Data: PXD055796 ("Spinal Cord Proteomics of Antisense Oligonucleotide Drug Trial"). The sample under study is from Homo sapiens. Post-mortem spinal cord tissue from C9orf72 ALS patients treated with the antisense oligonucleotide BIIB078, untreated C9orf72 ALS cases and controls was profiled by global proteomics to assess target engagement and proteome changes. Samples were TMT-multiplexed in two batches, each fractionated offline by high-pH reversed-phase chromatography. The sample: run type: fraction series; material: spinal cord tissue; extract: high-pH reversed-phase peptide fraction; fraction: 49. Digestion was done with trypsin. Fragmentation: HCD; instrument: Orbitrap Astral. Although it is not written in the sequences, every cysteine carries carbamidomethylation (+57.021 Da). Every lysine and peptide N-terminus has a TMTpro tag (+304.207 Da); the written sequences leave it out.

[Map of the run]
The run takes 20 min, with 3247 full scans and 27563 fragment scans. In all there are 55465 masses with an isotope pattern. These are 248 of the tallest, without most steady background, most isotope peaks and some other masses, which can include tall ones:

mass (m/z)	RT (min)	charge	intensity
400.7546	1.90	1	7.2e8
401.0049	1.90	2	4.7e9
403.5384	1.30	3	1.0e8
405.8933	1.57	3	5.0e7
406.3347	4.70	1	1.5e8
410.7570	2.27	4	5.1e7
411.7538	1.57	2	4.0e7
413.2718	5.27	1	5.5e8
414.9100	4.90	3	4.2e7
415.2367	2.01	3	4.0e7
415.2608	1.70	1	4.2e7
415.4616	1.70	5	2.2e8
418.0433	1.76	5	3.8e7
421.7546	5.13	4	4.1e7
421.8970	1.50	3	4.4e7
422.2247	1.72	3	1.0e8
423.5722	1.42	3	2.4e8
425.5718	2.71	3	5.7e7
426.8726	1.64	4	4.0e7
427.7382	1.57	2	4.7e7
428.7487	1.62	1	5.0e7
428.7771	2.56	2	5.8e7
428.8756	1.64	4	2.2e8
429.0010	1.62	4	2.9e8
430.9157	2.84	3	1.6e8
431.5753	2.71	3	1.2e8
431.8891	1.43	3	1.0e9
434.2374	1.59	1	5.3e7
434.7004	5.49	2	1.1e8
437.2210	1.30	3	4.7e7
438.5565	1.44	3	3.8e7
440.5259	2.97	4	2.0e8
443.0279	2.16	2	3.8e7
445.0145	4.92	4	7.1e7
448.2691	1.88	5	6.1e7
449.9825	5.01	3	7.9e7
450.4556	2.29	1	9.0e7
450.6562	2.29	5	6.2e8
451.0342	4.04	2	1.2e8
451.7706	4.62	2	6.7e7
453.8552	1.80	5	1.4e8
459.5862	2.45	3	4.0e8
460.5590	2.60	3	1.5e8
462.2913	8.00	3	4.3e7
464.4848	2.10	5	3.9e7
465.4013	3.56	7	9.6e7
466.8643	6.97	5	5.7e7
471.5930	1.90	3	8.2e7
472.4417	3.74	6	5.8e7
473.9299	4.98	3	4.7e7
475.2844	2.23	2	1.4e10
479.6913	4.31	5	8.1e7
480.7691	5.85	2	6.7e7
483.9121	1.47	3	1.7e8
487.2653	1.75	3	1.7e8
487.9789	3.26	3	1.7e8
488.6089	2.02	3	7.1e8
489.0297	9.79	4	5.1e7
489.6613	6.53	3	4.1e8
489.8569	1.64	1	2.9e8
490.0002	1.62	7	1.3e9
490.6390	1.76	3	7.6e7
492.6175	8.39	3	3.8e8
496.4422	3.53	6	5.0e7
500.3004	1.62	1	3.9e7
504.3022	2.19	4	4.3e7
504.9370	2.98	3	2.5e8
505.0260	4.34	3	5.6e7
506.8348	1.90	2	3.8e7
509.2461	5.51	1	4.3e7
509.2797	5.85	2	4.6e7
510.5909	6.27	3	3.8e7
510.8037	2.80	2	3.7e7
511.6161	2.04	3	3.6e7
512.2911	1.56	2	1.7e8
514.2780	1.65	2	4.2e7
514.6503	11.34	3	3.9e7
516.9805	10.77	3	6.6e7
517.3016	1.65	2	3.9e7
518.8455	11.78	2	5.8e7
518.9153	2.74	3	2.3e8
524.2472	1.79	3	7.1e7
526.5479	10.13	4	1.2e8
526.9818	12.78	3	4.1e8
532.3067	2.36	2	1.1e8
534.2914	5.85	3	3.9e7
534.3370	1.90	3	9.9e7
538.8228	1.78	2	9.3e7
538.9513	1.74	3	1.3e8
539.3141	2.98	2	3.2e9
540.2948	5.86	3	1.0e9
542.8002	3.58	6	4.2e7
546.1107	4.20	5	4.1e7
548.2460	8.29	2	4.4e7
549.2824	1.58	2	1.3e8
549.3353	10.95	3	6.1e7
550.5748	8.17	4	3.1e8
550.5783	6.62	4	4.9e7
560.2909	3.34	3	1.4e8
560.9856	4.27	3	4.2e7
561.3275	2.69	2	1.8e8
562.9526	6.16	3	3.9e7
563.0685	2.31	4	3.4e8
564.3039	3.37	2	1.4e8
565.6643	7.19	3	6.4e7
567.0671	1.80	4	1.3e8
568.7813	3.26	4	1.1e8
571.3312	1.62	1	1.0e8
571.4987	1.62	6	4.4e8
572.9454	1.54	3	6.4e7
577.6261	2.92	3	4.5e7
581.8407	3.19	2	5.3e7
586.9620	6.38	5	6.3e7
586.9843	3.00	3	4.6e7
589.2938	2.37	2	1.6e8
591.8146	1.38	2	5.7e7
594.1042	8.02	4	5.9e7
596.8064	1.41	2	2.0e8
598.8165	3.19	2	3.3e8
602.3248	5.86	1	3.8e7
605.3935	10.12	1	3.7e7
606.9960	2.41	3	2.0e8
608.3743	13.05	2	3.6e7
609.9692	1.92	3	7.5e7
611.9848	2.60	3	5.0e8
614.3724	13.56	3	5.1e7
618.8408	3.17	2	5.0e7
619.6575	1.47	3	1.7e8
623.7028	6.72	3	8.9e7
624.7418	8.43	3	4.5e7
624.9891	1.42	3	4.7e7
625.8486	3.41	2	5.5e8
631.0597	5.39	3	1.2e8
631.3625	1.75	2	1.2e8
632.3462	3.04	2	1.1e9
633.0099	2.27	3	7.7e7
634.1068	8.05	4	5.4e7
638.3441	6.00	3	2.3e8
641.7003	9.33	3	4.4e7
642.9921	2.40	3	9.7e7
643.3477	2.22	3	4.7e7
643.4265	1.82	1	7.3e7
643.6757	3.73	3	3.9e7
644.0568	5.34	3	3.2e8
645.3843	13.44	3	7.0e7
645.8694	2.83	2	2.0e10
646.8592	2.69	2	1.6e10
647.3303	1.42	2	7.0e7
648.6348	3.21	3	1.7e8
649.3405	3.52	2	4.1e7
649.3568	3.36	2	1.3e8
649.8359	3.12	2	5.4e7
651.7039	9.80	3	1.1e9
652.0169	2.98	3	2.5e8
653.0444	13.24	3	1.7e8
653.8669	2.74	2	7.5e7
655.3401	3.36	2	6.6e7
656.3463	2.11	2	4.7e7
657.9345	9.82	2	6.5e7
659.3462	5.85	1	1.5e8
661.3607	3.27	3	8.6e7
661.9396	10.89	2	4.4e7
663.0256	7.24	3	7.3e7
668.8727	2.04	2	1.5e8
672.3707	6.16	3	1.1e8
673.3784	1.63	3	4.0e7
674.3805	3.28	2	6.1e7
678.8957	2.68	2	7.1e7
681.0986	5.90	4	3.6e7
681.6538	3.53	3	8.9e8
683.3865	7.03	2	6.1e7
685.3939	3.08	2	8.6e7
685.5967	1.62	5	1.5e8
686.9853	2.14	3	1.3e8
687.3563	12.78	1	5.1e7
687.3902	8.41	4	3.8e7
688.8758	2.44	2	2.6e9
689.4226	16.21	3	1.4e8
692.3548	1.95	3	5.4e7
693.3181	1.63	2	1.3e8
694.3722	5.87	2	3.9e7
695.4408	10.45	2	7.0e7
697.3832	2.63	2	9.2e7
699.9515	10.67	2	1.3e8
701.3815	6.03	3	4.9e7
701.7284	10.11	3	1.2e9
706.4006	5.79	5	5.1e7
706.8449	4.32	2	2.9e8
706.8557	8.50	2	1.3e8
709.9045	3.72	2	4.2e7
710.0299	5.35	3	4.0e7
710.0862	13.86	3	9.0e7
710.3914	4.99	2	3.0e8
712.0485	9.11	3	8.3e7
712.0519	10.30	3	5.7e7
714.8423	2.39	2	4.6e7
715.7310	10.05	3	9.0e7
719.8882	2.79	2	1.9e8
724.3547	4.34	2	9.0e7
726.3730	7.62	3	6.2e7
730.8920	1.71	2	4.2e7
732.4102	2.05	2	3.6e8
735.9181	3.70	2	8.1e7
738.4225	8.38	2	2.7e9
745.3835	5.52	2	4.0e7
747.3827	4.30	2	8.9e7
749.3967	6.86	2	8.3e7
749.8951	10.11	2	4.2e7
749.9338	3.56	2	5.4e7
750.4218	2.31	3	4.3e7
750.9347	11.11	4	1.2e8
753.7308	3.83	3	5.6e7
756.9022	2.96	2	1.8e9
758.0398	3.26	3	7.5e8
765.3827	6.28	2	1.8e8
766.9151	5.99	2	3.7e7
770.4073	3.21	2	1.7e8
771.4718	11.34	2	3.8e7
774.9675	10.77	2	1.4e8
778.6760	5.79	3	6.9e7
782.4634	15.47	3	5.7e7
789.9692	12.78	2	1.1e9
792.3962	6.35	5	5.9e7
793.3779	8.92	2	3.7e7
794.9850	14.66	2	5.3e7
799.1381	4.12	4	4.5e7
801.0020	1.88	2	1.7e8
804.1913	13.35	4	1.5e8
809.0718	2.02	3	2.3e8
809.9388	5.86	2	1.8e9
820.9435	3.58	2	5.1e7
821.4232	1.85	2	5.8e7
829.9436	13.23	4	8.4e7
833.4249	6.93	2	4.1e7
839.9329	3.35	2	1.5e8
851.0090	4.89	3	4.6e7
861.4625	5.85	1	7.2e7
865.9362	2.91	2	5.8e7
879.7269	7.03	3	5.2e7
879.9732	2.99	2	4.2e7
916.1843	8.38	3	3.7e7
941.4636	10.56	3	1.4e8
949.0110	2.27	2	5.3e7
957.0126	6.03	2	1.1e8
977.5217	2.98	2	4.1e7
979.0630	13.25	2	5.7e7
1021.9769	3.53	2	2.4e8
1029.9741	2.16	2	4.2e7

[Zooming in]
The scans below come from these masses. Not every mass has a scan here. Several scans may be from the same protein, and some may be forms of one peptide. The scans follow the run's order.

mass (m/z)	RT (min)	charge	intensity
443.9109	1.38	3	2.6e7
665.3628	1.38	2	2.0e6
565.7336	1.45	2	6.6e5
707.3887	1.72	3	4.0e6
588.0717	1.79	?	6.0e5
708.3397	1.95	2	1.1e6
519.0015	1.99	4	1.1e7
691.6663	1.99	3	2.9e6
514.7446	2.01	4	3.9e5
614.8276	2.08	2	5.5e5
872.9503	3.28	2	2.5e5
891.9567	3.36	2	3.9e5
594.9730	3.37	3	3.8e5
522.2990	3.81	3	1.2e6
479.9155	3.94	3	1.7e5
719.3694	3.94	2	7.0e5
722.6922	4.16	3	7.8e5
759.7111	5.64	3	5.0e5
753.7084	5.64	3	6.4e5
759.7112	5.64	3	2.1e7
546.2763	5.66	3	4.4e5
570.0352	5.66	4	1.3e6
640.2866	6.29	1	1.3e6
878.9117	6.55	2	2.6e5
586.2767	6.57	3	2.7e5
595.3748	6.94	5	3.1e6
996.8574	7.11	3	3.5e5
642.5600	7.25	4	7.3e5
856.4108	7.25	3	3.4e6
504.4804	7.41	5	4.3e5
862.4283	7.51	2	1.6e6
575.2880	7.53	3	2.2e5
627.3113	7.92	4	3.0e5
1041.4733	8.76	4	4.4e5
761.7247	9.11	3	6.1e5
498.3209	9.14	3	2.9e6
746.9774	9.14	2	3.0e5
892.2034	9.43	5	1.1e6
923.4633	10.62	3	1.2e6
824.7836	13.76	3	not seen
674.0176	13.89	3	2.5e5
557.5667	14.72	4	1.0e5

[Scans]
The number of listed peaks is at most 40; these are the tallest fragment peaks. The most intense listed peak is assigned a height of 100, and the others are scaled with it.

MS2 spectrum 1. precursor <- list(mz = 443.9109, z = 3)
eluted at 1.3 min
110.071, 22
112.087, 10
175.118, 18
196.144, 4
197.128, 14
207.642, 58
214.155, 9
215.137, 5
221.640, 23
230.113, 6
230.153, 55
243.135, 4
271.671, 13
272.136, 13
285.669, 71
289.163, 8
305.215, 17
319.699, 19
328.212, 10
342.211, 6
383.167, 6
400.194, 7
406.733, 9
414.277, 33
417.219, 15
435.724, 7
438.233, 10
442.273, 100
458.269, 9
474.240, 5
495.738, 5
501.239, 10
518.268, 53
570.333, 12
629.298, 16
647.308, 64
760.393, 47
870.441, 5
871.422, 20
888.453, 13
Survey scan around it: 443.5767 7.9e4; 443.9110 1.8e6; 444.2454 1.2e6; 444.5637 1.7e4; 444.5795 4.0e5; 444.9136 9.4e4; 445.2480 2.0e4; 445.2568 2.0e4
Ions assigned:
- immonium H, 110.071
- immonium R-NH3, 112.087
- y1, 175.118
- int(LE-CO), 215.137
- b1++, 221.640
- int(TQ), 230.113
- int(LE), 243.135
- y2-NH3, 272.136
- b2++, 285.669
- y2, 289.163
- tag ion, 305.215
- b3++, 342.211
- y3-NH3, 400.194
- b4++, 406.733
- a1, 414.277
- y3, 417.219
- y7-H2O++, 435.724
- parent-NH3+++, 438.233
- b1, 442.273
- y4-NH3, 501.239
- y4, 518.268
- b2, 570.333
- y5-H2O, 629.298
- y5, 647.308
- y6, 760.393
- y7-H2O, 870.441
- y7-NH3, 871.422
- y7, 888.453
Call: HQLETQNR
Match confidence: 0.99

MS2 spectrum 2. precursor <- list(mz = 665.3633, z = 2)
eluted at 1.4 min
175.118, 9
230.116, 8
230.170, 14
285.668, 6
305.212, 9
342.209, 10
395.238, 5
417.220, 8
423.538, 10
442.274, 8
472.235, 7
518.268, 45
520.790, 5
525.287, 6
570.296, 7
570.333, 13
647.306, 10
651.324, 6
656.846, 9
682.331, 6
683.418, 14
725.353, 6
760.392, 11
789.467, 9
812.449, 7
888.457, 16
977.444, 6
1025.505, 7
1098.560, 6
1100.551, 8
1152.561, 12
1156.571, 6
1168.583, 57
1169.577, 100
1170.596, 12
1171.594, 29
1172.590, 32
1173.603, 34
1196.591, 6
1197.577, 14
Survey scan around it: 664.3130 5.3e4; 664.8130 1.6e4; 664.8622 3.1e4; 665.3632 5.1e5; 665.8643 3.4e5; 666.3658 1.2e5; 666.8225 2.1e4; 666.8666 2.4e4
The same neutral mass as scan 1, in a different charge state and at about the same time. Shared peaks include scan 1's b1, b2, y1, y3, y4, y5, y6 and y7.
Ions assigned:
- y1, 175.118
- tag ion, 305.212
- y3, 417.220
- b1, 442.274
- y4, 518.268
- b2, 570.333
- y5, 647.306
- parent-NH3++, 656.846
- b3, 683.418
- y6, 760.392
- b4, 812.449
- y7, 888.457
Call: HQLETQNR
Match confidence: 0.99

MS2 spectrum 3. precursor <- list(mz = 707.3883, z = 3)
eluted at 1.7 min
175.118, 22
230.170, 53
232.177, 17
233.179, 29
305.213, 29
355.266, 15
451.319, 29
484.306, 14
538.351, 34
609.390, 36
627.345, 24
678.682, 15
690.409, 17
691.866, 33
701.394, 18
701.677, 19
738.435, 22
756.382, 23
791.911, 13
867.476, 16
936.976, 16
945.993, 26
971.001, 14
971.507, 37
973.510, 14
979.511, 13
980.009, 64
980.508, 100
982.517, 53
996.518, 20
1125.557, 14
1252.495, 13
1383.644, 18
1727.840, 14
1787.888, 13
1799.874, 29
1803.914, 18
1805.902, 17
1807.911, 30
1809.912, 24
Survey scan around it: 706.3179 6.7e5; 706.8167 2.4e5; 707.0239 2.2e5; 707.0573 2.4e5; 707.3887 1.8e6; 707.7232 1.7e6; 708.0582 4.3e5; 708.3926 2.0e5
Ions assigned:
- tag ion, 305.213
- y1, 451.319
- y2, 538.351
- y3, 609.390
- b5++, 627.345
- b6++, 691.866
- parent-H2O+++, 701.394
- y4, 738.435
- b7++, 756.382
- b8++, 791.911
- y5, 867.476
- y6, 996.518
- y7, 1125.557
- y9, 1383.644
Call: KEEEEEEASK
Match confidence: 0.99

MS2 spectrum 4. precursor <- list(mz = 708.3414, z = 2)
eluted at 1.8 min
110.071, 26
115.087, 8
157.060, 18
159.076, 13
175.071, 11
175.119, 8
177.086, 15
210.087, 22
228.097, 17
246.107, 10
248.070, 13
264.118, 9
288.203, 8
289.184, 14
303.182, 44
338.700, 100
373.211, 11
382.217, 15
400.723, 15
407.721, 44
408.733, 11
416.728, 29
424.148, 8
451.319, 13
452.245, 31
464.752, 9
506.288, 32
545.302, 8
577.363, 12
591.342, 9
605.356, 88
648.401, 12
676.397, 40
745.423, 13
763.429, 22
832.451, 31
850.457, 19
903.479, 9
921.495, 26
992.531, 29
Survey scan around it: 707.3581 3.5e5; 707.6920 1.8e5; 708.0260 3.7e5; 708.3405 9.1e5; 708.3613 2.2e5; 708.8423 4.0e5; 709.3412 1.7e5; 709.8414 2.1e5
Ions assigned:
- int(SS-H2O), 157.060
- y2-H2O, 159.076
- int(SS), 175.071
- y2, 177.086
- y3-H2O, 246.107
- int(CS), 248.070
- y3, 264.118
- y4, 424.148
- b2, 506.288
- a3, 577.363
- b3, 605.356
- a4, 648.401
- b4, 676.397
- b5-H2O, 745.423
- b5, 763.429
- b6-H2O, 832.451
- b6, 850.457
- b7-H2O, 903.479
- b7, 921.495
- b8, 992.531
Call: SNVASSAACSSA
Match confidence: 0.99

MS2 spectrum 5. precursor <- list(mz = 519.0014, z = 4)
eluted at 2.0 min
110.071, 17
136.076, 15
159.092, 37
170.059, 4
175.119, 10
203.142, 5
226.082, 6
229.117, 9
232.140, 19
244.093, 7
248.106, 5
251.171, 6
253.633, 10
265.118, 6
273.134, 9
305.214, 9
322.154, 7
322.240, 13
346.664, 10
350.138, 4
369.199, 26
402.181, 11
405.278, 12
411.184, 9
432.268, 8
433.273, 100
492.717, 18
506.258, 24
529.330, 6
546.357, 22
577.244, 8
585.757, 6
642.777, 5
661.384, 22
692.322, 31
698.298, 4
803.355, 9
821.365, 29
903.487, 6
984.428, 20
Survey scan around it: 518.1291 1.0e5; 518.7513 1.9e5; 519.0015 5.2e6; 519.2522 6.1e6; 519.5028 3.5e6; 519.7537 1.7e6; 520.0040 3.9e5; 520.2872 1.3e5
Ions assigned:
- immonium H, 110.071
- immonium Y, 136.076
- immonium W, 159.092
- y1, 175.119
- int(ID), 229.117
- y2, 232.140
- int(DQ), 244.093
- y4++, 253.633
- tag ion, 305.214
- y6++, 346.664
- y3, 369.199
- y7-H2O++, 402.181
- a1, 405.278
- y7++, 411.184
- b1, 433.273
- y8++, 492.717
- y4, 506.258
- b2-NH3, 529.330
- b2, 546.357
- y9-NH3++, 577.244
- y9++, 585.757
- y10++, 642.777
- b3, 661.384
- y6, 692.322
- y11-NH3++, 698.298
- y7-H2O, 803.355
- y7, 821.365
- b5, 903.487
- y8, 984.428
Call: QIDQNWYEGEHHGR
Match confidence: 0.99

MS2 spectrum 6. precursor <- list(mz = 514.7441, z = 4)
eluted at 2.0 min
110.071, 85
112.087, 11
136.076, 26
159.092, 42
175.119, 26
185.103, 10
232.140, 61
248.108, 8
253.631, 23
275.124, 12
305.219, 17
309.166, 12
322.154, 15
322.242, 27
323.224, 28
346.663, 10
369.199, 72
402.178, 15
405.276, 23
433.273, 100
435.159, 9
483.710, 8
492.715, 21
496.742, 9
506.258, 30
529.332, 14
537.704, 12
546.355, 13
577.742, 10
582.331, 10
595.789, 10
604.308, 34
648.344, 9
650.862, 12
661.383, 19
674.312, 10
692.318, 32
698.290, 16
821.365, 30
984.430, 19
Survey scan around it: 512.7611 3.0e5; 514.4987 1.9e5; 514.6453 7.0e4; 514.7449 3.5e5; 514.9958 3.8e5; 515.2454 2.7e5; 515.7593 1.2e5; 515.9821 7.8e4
Relative to scan 5, the neutral mass is about 17.03 Da lighter. Recurring here: scan 5's y3, y4, y4++, y6, y6++, y7, y8 and y8++.
Ions assigned:
- immonium H, 110.071
- immonium R-NH3, 112.087
- immonium Y, 136.076
- immonium W, 159.092
- y1, 175.119
- y3++, 185.103
- y2, 232.140
- y4++, 253.631
- int(HH), 275.124
- y6++, 346.663
- y3, 369.199
- y7-H2O++, 402.178
- a1, 405.276
- b1, 433.273
- y8-H2O++, 483.710
- y8++, 492.715
- y4, 506.258
- b2-NH3, 529.332
- b2, 546.355
- b3, 661.383
- y6-H2O, 674.312
- y6, 692.318
- y11++, 698.290
- y7, 821.365
- y8, 984.430
Call: QIDQN[Ammonia-loss]WYEGEHHGR
Match confidence: 0.55
Also possible: QIDQ[Ammonia-loss]NWYEGEHHGR, 0.20

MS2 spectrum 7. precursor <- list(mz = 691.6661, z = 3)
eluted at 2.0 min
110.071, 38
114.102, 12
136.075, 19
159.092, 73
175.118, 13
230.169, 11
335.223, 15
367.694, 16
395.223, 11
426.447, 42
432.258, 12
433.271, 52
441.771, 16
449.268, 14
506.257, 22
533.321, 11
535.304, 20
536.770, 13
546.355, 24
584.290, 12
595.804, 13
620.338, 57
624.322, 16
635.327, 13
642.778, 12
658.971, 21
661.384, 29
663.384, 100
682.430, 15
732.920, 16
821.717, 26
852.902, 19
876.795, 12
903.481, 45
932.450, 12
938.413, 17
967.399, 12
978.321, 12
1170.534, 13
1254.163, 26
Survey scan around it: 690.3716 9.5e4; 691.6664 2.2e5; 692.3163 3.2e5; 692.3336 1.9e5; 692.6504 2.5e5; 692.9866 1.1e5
Same neutral mass as scan 5, in a different charge state and at about the same time. Recurring here: scan 5's b1, b2, b3, b5, y1, y4 and y10++.
Ions assigned:
- immonium H, 110.071
- immonium Y, 136.075
- immonium W, 159.092
- y1, 175.118
- b1, 433.271
- y4, 506.257
- b2, 546.355
- y10++, 642.778
- b3, 661.384
- b11++, 852.902
- b5, 903.481
- y8-NH3, 967.399
Call: QIDQNWYEGEHHGR
Match confidence: 0.99

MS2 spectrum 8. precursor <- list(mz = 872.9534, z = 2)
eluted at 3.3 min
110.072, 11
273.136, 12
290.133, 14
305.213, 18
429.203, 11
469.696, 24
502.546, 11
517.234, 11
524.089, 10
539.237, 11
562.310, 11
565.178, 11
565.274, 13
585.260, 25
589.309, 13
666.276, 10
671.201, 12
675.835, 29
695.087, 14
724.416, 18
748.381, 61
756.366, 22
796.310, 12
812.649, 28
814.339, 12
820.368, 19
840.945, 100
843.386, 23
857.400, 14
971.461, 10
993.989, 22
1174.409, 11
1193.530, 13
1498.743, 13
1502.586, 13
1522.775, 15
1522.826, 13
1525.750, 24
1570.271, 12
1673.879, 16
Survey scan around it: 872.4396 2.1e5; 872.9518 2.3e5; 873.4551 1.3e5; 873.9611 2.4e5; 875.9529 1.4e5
Ions assigned:
- tag ion, 305.213
- b2, 562.310
- y4, 724.416
- b4, 748.381
- b8, 1193.530
Call: QEADSWGDTK
Match confidence: 0.65

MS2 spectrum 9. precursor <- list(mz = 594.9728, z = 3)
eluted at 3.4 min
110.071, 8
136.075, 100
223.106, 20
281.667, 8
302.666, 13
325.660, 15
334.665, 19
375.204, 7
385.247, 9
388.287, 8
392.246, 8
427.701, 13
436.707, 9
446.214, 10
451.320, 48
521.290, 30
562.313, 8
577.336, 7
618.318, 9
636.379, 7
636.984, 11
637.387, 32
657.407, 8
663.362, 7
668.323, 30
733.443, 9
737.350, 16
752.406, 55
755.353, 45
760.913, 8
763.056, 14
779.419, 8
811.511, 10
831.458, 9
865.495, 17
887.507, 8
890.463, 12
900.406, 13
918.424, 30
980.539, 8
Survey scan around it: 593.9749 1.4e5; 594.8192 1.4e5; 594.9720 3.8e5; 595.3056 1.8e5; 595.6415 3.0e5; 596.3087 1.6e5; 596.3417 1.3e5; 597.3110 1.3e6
Ions assigned:
- immonium Y, 136.075
- b1, 392.246
- y1, 451.320
- b2, 521.290
- y3, 637.387
- b3, 668.323
- b4-H2O, 737.350
- y4, 752.406
- b4, 755.353
- y5, 865.495
- b5-H2O, 900.406
- b5, 918.424
Call: SEM[Oxidation]SYIDGEK
Match confidence: 0.99

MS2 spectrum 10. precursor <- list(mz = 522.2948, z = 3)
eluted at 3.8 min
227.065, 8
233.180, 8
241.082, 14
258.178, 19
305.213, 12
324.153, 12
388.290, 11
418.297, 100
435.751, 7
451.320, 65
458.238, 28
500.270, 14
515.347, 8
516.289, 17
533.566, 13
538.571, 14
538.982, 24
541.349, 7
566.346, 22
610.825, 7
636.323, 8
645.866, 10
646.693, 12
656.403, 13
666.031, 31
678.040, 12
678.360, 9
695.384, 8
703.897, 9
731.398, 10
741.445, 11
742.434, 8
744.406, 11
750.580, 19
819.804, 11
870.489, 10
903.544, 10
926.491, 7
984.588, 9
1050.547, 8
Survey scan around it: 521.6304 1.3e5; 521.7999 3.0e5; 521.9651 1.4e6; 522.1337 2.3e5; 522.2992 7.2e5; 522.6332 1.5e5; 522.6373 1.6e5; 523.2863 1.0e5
Ions assigned:
- tag ion, 305.213
- int(PPE), 324.153
- b1, 418.297
- y1, 451.320
- b2, 515.347
- parent-H2O+++, 516.289
- y2, 566.346
- y3-NH3, 678.360
- y3, 695.384
- b4, 741.445
- b5, 870.489
Call: LPPEEEDK
Match confidence: 0.99

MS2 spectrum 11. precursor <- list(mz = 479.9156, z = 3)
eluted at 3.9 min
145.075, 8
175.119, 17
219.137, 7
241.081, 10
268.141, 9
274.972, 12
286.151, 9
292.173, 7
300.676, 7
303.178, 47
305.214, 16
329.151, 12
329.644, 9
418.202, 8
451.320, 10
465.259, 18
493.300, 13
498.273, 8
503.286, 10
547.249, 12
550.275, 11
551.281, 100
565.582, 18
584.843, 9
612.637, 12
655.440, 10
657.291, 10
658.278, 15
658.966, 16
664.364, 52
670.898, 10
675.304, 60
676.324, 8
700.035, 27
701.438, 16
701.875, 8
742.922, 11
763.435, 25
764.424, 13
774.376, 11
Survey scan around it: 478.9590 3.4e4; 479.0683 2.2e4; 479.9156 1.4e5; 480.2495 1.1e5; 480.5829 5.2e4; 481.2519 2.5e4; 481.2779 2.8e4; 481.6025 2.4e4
Ions assigned:
- y1, 175.119
- y2-NH3, 286.151
- y2, 303.178
- tag ion, 305.214
- y5-H2O++, 329.151
- y5-NH3++, 329.644
- y3, 418.202
- y4, 547.249
- b2, 551.281
- y5-H2O, 657.291
- y5-NH3, 658.278
- b3, 664.364
- y5, 675.304
- b4, 763.435
- y6, 774.376
Call: MDLVQEDQR
Match confidence: 0.99

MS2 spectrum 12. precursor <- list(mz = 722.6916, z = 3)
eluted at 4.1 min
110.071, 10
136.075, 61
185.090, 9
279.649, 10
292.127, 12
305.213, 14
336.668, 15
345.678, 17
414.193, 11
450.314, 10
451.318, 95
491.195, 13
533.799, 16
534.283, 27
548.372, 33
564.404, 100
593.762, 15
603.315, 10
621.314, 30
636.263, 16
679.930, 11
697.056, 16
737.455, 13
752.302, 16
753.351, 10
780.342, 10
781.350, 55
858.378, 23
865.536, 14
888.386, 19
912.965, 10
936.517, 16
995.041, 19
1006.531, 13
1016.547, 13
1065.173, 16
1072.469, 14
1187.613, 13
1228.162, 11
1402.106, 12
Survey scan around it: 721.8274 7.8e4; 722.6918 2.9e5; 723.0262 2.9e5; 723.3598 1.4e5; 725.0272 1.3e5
Ions assigned:
- immonium Y, 136.075
- int(YQ), 292.127
- tag ion, 305.213
- y1, 451.318
- b2, 534.283
- y2, 564.404
- b3-H2O, 603.315
- b3, 621.314
- a4, 753.351
- b4, 781.350
- y5, 865.536
- b6, 1072.469
Call: NDSCYQNDDSVLK
Match confidence: 0.99

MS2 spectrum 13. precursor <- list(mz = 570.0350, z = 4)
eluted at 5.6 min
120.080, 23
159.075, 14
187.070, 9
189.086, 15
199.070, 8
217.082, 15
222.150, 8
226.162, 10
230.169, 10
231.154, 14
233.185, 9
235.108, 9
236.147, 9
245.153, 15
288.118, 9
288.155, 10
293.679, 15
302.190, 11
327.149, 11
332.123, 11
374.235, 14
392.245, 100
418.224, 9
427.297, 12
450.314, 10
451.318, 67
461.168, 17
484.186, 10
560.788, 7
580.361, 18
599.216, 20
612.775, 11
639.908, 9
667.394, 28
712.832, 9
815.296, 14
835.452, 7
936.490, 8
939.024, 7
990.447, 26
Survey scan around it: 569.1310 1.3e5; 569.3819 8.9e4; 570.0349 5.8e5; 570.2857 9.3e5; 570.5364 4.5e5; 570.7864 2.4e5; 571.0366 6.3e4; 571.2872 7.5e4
Ions assigned:
- immonium F, 120.080
- int(TG), 159.075
- int(GE), 187.070
- int(ES-CO), 189.086
- int(ES-H2O), 199.070
- int(ES), 217.082
- y1++, 226.162
- int(FS), 235.108
- int(TGE), 288.118
- int(SVT), 288.155
- b1, 392.245
- y5-H2O++, 418.224
- y1, 451.318
- int(PPCE), 484.186
- y2, 580.361
- y3, 667.394
- y5-H2O, 835.452
- y6-H2O, 936.490
- b6, 990.447
Call: SPPCEDFSVTGESEK
Match confidence: 0.90

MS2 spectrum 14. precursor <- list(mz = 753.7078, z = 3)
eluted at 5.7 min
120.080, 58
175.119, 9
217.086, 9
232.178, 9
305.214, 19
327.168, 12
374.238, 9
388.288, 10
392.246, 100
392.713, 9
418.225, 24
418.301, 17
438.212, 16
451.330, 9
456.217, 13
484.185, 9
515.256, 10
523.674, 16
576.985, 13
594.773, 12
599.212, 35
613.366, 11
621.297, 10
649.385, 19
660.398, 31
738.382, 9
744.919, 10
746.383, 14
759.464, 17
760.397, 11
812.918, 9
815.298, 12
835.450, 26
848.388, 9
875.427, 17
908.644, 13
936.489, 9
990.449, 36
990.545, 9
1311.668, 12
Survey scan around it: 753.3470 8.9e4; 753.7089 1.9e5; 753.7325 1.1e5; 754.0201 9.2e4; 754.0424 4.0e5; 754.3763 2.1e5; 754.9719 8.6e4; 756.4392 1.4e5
Compared with scan 13, the neutral mass is about 18.01 Da lighter. Shared peaks include that scan's b1 and b6. Shifted by that mass: that scan's y3 to 649.385.
Ions assigned:
- immonium F, 120.080
- tag ion, 305.214
- b1, 392.246
- y5++, 418.225
- int(PPCE), 484.185
- int(PPCED), 599.212
- y3, 649.385
- b4, 746.383
- y5, 835.450
- b5, 875.427
- y6, 936.489
- b6, 990.449
Call: SPPCEDFSVTGES[Dehydrated]EK
Match confidence: 0.65
Also possible: SPPCEDFSVTGESE[Dehydrated]K, 0.25

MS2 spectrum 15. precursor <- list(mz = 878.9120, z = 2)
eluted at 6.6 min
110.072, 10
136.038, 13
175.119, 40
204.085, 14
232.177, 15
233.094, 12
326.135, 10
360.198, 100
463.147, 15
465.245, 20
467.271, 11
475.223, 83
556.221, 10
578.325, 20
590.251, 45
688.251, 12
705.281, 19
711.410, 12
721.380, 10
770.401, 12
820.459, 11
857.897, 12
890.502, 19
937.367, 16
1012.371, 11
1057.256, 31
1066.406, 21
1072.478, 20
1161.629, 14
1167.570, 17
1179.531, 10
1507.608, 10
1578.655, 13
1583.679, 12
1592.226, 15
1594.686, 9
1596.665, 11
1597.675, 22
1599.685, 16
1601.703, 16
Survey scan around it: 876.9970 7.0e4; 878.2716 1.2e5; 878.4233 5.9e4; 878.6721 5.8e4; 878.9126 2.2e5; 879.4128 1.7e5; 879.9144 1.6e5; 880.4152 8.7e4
Ions assigned:
- y1, 175.119
- int(MT), 233.094
- y3, 360.198
- int(MTDD), 463.147
- b1, 465.245
- y4, 475.223
- b2, 578.325
- y5, 590.251
- y6-NH3, 688.251
- y6, 705.281
- b4, 820.459
- y8, 937.367
- y9, 1066.406
- b7, 1167.570
Call: CLLEMTDDDANR
Match confidence: 0.99

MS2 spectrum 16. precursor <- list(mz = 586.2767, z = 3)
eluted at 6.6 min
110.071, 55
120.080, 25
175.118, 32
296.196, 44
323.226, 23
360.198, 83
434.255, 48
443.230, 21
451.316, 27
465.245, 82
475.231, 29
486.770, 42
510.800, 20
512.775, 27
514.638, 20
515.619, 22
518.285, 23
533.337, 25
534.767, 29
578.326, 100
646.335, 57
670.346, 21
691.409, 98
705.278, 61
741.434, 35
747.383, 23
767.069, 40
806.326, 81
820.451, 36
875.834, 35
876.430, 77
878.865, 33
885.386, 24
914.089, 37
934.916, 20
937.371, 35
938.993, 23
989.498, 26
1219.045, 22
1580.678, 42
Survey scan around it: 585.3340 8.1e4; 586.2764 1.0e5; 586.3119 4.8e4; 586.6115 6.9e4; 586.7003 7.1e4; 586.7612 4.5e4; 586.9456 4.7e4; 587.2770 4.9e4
The same neutral mass as scan 15, at another charge and at about the same time. Shared peaks include scan 15's b1, b2, b4, y1, y3, y4, y6 and y8.
Ions assigned:
- y1, 175.118
- y3, 360.198
- b1, 465.245
- y4, 475.231
- b2, 578.326
- b3, 691.409
- y6, 705.278
- y7, 806.326
- b4, 820.451
- y8, 937.371
Call: CLLEMTDDDANR
Match confidence: 0.99

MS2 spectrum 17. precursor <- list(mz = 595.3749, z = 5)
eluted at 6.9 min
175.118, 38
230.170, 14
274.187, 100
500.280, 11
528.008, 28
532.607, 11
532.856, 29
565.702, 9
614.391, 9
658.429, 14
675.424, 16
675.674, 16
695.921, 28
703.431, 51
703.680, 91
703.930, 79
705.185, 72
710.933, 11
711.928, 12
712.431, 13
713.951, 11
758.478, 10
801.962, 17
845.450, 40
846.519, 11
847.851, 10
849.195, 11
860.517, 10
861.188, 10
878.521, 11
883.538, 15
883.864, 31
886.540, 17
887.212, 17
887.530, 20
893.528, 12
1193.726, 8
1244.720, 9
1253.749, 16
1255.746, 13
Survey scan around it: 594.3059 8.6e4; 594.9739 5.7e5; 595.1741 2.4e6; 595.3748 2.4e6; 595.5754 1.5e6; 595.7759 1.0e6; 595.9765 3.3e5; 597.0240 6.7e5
Ions assigned:
- y1, 175.118
- y2, 274.187
- y4, 500.280
- b6+++, 528.008
- b7+++, 565.702
- y9++, 695.921
- y11++, 801.962
- y7, 845.450
Call: KISKPDLKPFTPEVR selected as M+1
Match confidence: 0.99

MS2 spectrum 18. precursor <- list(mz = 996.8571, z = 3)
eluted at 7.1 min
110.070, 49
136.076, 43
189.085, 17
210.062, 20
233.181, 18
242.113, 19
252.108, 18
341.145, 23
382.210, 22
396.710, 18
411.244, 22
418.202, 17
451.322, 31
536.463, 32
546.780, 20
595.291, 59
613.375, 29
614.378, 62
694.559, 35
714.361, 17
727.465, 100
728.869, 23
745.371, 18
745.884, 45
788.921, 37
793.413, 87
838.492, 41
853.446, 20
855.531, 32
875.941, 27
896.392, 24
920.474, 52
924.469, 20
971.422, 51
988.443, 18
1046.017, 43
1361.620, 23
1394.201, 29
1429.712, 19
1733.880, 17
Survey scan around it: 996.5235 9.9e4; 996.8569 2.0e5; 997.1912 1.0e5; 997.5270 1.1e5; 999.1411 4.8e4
Ions assigned:
- immonium Y, 136.076
- int(DGAP), 341.145
- b4++, 396.710
- y1, 451.322
- b9++, 595.291
- y2, 614.378
- y3, 727.465
- b12++, 745.884
- b13-H2O++, 793.413
- y4-H2O, 838.492
- b6, 920.474
Call: RESDGAPGDLTSLENERQ[Deamidated]IYK selected as M+1
Match confidence: 0.65
Also possible: RESDGAPGDLTSLEN[Deamidated]ERQIYK selected as M+1, 0.15

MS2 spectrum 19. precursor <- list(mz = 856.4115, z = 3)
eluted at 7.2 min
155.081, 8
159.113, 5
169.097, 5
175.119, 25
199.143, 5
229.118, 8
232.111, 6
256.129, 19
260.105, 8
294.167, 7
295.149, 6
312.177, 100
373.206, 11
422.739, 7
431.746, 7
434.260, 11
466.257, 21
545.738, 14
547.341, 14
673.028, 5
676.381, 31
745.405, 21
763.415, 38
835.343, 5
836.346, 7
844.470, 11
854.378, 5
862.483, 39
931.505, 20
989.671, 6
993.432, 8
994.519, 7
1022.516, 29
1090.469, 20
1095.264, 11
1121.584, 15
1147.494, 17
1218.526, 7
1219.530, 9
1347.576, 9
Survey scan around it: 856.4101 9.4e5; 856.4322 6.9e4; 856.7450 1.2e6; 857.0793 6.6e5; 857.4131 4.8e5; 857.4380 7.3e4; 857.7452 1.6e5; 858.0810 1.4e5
Ions assigned:
- int(GP), 155.081
- y1, 175.119
- int(VV), 199.143
- int(VE), 229.118
- int(VC-CO), 232.111
- int(PGT), 256.129
- int(VC), 260.105
- y2-H2O, 294.167
- y2-NH3, 295.149
- y2, 312.177
- b1, 434.260
- y9++, 545.738
- b2, 547.341
- b3, 676.381
- b4-H2O, 745.405
- b4, 763.415
- y6, 835.343
- b5-H2O, 844.470
- b5, 862.483
- y8, 993.432
- a6, 994.519
- b6, 1022.516
- y9, 1090.469
- b7, 1121.584
- y10, 1147.494
- y11, 1218.526
- y11 13C, 1219.530
- y12, 1347.576
Call: ELESVCVVEAGPGTCTFDHR
Match confidence: 0.99

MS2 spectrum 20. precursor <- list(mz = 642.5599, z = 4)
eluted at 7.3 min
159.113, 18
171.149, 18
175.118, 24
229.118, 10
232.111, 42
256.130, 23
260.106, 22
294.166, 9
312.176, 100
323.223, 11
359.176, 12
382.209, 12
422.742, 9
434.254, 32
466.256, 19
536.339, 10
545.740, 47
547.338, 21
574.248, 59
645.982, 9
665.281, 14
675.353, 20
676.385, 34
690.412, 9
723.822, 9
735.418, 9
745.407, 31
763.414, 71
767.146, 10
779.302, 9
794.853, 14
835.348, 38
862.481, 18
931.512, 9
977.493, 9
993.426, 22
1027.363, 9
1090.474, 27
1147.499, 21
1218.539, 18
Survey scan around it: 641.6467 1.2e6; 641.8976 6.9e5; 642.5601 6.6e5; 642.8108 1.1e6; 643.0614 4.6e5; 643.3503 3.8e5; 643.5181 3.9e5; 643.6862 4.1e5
The same neutral mass as scan 19, in a different charge state and at about the same time. Shared peaks include scan 19's y1, y2, y6, y8, y9, y9++, y10 and y11.
Ions assigned:
- y1, 175.118
- int(VE), 229.118
- int(VC-CO), 232.111
- int(PGT), 256.130
- int(VC), 260.106
- y2-H2O, 294.166
- y2, 312.176
- int(VCV), 359.176
- b1, 434.254
- y9++, 545.740
- b2, 547.338
- y10++, 574.248
- y12-H2O++, 665.281
- b3, 676.385
- y13++, 723.822
- a4, 735.418
- b4-H2O, 745.407
- b4, 763.414
- y6, 835.348
- b5, 862.481
- y8, 993.426
- y9, 1090.474
- y10, 1147.499
- y11, 1218.539
Call: ELESVCVVEAGPGTCTFDHR
Match confidence: 0.99

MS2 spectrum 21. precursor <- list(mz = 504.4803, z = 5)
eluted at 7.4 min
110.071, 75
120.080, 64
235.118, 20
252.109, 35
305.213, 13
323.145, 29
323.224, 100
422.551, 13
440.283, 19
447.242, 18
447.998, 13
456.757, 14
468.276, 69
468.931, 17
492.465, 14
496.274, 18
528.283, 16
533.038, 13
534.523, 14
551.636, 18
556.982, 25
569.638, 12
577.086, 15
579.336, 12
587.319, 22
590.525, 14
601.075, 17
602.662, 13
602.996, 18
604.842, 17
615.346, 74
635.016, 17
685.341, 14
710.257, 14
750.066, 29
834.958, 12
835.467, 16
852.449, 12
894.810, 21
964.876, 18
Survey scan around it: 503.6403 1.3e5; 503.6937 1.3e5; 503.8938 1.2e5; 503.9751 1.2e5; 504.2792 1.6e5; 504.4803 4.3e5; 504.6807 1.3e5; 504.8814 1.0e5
Ions assigned: no ion series assigned
Call: unknown

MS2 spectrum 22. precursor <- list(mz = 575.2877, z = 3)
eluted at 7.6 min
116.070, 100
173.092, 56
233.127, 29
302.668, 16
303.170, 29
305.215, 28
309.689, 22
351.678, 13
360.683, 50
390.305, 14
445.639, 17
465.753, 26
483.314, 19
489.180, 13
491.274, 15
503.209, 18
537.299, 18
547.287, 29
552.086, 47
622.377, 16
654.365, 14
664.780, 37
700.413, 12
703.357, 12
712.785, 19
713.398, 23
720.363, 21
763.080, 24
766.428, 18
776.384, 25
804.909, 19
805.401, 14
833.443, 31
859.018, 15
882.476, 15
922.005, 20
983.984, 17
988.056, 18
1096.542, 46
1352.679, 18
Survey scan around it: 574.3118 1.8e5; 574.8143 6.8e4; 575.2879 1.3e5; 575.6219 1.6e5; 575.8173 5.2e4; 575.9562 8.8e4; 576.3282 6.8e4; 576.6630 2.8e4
Ions assigned:
- y1, 116.070
- y2, 173.092
- b2++, 303.170
- tag ion, 305.215
- b3-H2O++, 351.678
- b3++, 360.683
- b5++, 465.753
- b6++, 547.287
- b3, 720.363
- b10++, 776.384
- b4, 833.443
Call: YHDIPYIESEGP
Match confidence: 0.99

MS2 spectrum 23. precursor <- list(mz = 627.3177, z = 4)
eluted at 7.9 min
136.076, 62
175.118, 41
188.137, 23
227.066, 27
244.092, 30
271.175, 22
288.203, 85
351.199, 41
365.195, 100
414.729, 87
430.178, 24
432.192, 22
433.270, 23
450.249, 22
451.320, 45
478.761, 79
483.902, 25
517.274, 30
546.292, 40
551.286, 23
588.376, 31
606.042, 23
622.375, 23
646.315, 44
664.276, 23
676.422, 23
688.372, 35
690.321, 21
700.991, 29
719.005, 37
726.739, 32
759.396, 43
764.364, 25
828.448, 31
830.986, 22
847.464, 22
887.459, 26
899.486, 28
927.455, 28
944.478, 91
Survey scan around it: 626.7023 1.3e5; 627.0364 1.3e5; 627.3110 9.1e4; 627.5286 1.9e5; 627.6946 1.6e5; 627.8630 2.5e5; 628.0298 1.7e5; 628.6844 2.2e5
Ions assigned:
- immonium Y, 136.076
- y1, 175.118
- int(QD), 244.092
- y2-NH3, 271.175
- y2, 288.203
- b4++, 365.195
- b5++, 414.729
- b6++, 450.249
- b7++, 478.761
- y4, 517.274
- b8-H2O++, 551.286
- y5, 646.315
- y6, 759.396
- b5, 828.448
- y7, 887.459
- b6, 899.486
- y8-NH3, 927.455
- y8, 944.478
Call: HSAEVAGYQDSIGQLENDLR
Match confidence: 0.99

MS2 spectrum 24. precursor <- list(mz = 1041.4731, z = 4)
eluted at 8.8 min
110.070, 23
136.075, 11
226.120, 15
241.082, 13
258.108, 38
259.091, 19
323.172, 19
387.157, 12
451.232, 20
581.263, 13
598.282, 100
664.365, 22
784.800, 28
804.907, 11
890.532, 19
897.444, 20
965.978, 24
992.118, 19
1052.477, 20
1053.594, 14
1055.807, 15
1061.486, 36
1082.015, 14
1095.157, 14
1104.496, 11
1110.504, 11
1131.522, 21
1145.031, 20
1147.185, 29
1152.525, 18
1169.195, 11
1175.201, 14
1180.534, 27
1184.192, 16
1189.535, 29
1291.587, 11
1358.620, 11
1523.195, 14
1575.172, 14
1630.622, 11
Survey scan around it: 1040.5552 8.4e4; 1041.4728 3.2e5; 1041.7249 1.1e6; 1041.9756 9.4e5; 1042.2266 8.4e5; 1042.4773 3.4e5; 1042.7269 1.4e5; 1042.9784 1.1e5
Ions assigned:
- immonium H, 110.070
- immonium Y, 136.075
- y2-H2O, 258.108
- y2-NH3, 259.091
- int(QPP), 323.172
- int(QQPP), 451.232
- y5, 598.282
- b3, 664.365
- b5, 890.532
- b6, 1053.594
- b17++, 1145.031
Call: LMDILYASEEHEGHTEEPEAEEQAHEQQPPQQE
Match confidence: 0.60

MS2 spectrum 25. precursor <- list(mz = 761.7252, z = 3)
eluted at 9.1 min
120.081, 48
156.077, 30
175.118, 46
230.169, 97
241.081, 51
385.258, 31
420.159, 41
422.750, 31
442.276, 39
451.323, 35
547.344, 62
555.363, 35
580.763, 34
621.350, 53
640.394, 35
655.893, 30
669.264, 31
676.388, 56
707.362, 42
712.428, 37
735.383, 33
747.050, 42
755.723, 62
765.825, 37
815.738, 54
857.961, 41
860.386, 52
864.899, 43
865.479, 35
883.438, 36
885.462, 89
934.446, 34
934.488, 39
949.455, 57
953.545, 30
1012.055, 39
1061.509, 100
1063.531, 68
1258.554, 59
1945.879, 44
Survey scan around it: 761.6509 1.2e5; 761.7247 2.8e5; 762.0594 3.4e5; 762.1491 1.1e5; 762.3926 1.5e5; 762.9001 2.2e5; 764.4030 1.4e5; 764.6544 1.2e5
Ions assigned:
- y1, 175.118
- y3, 385.258
- y5, 555.363
- b3, 621.350
- parent-NH3+++, 755.723
Call: STQDLSDVSM[Oxidation]DEVGIPLR selected as M+1
Match confidence: 0.30

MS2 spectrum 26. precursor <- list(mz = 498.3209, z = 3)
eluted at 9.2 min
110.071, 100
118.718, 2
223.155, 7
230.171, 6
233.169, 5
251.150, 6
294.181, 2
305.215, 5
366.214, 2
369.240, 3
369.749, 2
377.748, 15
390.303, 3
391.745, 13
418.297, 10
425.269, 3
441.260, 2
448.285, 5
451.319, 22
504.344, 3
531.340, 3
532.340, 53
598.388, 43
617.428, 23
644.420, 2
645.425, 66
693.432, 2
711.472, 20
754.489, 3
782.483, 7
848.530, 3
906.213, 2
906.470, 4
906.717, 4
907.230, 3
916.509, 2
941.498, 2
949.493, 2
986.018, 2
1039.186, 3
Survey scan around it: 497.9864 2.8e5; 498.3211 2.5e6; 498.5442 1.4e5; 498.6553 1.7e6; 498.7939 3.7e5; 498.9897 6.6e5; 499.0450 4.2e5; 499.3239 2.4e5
Ions assigned:
- immonium H, 110.071
- int(LH-CO), 223.155
- int(LH), 251.150
- tag ion, 305.215
- a1, 390.303
- b4++, 391.745
- b1, 418.297
- b5++, 448.285
- y1, 451.319
- a2, 504.344
- b2, 532.340
- y2, 598.388
- a3, 617.428
- b3, 645.425
- y3, 711.472
- a4, 754.489
- b4, 782.483
- y4, 848.530
Call: LNLHLFK
Match confidence: 0.99

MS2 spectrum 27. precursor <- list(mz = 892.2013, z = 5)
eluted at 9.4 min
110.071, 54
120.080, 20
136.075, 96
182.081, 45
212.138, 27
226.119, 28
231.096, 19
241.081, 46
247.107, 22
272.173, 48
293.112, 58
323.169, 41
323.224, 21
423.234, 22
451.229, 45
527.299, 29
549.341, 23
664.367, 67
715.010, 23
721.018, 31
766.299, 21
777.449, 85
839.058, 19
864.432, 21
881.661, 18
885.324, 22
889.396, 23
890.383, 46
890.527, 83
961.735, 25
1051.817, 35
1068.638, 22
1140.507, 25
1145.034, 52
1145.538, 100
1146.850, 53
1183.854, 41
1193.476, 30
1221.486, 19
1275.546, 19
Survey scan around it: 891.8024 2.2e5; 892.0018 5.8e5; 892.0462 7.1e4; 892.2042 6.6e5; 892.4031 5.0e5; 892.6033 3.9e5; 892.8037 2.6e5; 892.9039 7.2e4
Ions assigned:
- immonium H, 110.071
- immonium Y, 136.075
- y1, 182.081
- int(QP), 226.119
- int(TE), 231.096
- y2-H2O, 293.112
- int(QPP), 323.169
- int(QQPP), 451.229
- b2, 549.341
- b3, 664.367
- b4, 777.449
- b19+++, 839.058
- y7, 890.383
- b5, 890.527
- b17++, 1145.034
- b17++ 13C, 1145.538
- y10, 1275.546
Call: LMDILYASEEHEGHTEEPEAEEQAHEQQPPQQEEY selected as M+2
Match confidence: 0.85

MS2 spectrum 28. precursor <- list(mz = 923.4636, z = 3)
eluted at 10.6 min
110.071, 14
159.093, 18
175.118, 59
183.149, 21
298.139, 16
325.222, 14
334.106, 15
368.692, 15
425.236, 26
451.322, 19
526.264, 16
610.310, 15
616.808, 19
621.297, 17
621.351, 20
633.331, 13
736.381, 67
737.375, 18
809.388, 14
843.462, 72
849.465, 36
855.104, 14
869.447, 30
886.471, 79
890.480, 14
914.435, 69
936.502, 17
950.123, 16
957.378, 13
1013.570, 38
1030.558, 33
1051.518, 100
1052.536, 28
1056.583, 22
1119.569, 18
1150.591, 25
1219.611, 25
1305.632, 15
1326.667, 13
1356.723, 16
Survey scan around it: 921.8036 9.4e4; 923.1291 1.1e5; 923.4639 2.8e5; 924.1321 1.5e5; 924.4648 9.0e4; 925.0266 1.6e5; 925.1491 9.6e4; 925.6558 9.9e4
Ions assigned:
- y1, 175.118
- int(SMD), 334.106
- b3, 621.351
- b4, 736.381
- y14++, 809.388
- b5, 849.465
- y7-NH3, 869.447
- y7, 886.471
- b6, 936.502
- b7, 1051.518
- y9, 1056.583
- b8, 1150.591
- b9-H2O, 1219.611
Call: STQDLSDVSMDEVGIPLRN[Deamidated]TER selected as M+1
Match confidence: 0.90

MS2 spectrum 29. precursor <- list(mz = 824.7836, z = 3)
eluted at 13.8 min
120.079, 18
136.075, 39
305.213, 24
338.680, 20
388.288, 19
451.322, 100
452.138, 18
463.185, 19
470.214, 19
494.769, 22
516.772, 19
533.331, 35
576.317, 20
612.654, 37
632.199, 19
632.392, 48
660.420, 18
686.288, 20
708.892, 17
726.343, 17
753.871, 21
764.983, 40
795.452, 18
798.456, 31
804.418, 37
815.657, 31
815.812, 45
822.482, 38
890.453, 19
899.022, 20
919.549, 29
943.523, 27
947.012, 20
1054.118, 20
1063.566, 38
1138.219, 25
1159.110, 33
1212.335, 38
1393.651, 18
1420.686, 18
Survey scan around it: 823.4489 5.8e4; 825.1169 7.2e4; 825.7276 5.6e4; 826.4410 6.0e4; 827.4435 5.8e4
Ions assigned:
- immonium Y, 136.075
- tag ion, 305.213
- y1, 451.322
- b2, 533.331
- b3, 632.392
- b4, 795.452
- y4, 822.482
Call: VEVYADADEILQEEIK
Match confidence: 0.90

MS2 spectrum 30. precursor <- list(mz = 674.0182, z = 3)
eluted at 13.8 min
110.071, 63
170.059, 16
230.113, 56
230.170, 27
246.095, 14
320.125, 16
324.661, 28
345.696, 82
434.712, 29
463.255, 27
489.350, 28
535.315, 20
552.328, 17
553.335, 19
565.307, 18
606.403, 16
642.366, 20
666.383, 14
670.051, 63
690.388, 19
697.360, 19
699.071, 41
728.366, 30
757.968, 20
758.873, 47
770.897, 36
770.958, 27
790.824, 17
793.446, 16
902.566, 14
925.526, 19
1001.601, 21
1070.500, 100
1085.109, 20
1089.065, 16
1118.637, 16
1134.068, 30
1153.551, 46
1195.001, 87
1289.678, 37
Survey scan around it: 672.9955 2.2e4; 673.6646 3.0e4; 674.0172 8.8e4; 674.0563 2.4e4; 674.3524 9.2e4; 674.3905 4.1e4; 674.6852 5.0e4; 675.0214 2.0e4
Ions assigned:
- immonium H, 110.071
- int(FGD), 320.125
- b3++, 345.696
- b2-H2O, 535.315
- b2, 553.335
- y4, 565.307
- b3, 690.388
- b9++, 728.366
- y8, 1070.500
Call: FTHLFWFGDLNYR
Match confidence: 0.90

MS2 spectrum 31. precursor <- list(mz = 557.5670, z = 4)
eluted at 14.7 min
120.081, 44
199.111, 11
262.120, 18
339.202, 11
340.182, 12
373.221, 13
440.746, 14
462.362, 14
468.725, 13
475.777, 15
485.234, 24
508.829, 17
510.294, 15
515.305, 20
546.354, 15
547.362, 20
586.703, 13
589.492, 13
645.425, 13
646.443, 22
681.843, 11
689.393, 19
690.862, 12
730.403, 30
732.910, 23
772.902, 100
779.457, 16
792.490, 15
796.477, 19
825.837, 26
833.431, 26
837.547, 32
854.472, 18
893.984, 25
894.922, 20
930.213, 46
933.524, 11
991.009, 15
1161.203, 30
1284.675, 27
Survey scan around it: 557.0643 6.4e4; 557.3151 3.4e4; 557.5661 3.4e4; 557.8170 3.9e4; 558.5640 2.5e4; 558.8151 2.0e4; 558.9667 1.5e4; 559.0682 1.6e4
Ions assigned:
- immonium F, 120.081
- y3, 373.221
- b3, 546.354
- b3 13C, 547.362
- b4, 645.425
- b5, 792.490
Call: LGAVFNQVAFPLQYTPR selected as M+2
Match confidence: 0.40

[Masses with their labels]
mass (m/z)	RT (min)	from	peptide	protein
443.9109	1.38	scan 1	HQLETQNR	INA
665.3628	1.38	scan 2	HQLETQNR	INA
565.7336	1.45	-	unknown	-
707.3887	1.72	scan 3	KEEEEEEASK	INA
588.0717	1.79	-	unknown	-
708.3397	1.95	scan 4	SNVASSAACSSA	INA
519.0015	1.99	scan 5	QIDQNWYEGEHHGR	SORBS1
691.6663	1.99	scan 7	QIDQNWYEGEHHGR	SORBS1
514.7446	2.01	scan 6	QIDQN[Ammonia-loss]WYEGEHHGR (uncertain)	SORBS1, if the peptide is right
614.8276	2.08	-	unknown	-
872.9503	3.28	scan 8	QEADSWGDTK (uncertain)	MAP1A, if the peptide is right
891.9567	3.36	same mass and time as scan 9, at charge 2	SEM[Oxidation]SYIDGEK	SORBS1
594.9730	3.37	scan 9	SEM[Oxidation]SYIDGEK	SORBS1
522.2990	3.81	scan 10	LPPEEEDK	MAP1A
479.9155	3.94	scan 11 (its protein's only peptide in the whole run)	MDLVQEDQR	RRAGA (or a close relative) (rests on one peptide)
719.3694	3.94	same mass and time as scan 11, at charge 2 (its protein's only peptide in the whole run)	MDLVQEDQR	RRAGA (or a close relative) (rests on one peptide)
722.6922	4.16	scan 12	NDSCYQNDDSVLK	IPO5
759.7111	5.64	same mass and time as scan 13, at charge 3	SPPCEDFSVTGESEK	MAP1A
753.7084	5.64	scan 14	SPPCEDFSVTGES[Dehydrated]EK (site uncertain)	MAP1A
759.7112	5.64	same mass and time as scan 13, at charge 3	SPPCEDFSVTGESEK	MAP1A
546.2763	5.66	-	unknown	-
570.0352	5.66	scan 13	SPPCEDFSVTGESEK	MAP1A
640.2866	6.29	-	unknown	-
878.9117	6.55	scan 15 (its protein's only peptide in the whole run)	CLLEMTDDDANR	FOCAD (rests on one peptide)
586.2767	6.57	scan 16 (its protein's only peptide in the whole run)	CLLEMTDDDANR	FOCAD (rests on one peptide)
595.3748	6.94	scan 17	KISKPDLKPFTPEVR selected as M+1	MAP1A
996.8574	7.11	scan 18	RESDGAPGDLTSLENERQ[Deamidated]IYK selected as M+1 (uncertain)	SORBS1, if the peptide is right
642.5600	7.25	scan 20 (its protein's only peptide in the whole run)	ELESVCVVEAGPGTCTFDHR	PDE12 (rests on one peptide)
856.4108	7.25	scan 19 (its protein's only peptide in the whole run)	ELESVCVVEAGPGTCTFDHR	PDE12 (rests on one peptide)
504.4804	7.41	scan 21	unknown	-
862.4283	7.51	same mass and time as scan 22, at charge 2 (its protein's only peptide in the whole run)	YHDIPYIESEGP	C2orf88 (rests on one peptide)
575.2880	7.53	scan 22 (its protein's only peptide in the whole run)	YHDIPYIESEGP	C2orf88 (rests on one peptide)
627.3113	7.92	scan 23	HSAEVAGYQDSIGQLENDLR	INA
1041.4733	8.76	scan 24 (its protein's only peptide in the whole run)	LMDILYASEEHEGHTEEPEAEEQAHEQQPPQQE (uncertain)	MAPRE2, if the peptide is right (rests on one peptide)
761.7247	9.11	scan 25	STQDLSDVSM[Oxidation]DEVGIPLR selected as M+1 (only a guess)	SORBS1, if the peptide is right
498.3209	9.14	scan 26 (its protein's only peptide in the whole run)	LNLHLFK	TEX2 (rests on one peptide)
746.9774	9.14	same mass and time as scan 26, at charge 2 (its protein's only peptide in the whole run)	LNLHLFK	TEX2 (rests on one peptide)
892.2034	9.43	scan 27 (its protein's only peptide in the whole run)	LMDILYASEEHEGHTEEPEAEEQAHEQQPPQQEEY selected as M+2	MAPRE2 (rests on one peptide)
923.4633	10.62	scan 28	STQDLSDVSMDEVGIPLRN[Deamidated]TER selected as M+1	SORBS1
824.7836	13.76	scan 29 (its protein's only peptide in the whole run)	VEVYADADEILQEEIK	RNF40 (rests on one peptide)
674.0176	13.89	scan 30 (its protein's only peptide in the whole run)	FTHLFWFGDLNYR	INPP5D (or a close relative) (rests on one peptide)
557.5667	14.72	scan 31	LGAVFNQVAFPLQYTPR selected as M+2 (only a guess)	SF3B3, if the peptide is right

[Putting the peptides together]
- Scans 1, 2, 3, 4 and 23: 4 peptides of Alpha-internexin (INA, Q16352). These scans cover residues 46-57, 113-120, 347-366 and 448-457 of its 499 residues.
- Scans 5, 7, 9 and 28: 3 peptides of Sorbin and SH3 domain-containing protein 1 (SORBS1, Q9BX66). These scans cover residues 369-390, 481-490 and 825-838 of its 1292 residues. Scans 6, 18 and 25 may belong here too.
- Scans 10, 13, 14 and 17: 3 peptides of Microtubule-associated protein 1A (MAP1A, P78559). These scans cover residues 458-472, 909-923 and 1780-1787 of its 2803 residues. Scan 8 may belong here too.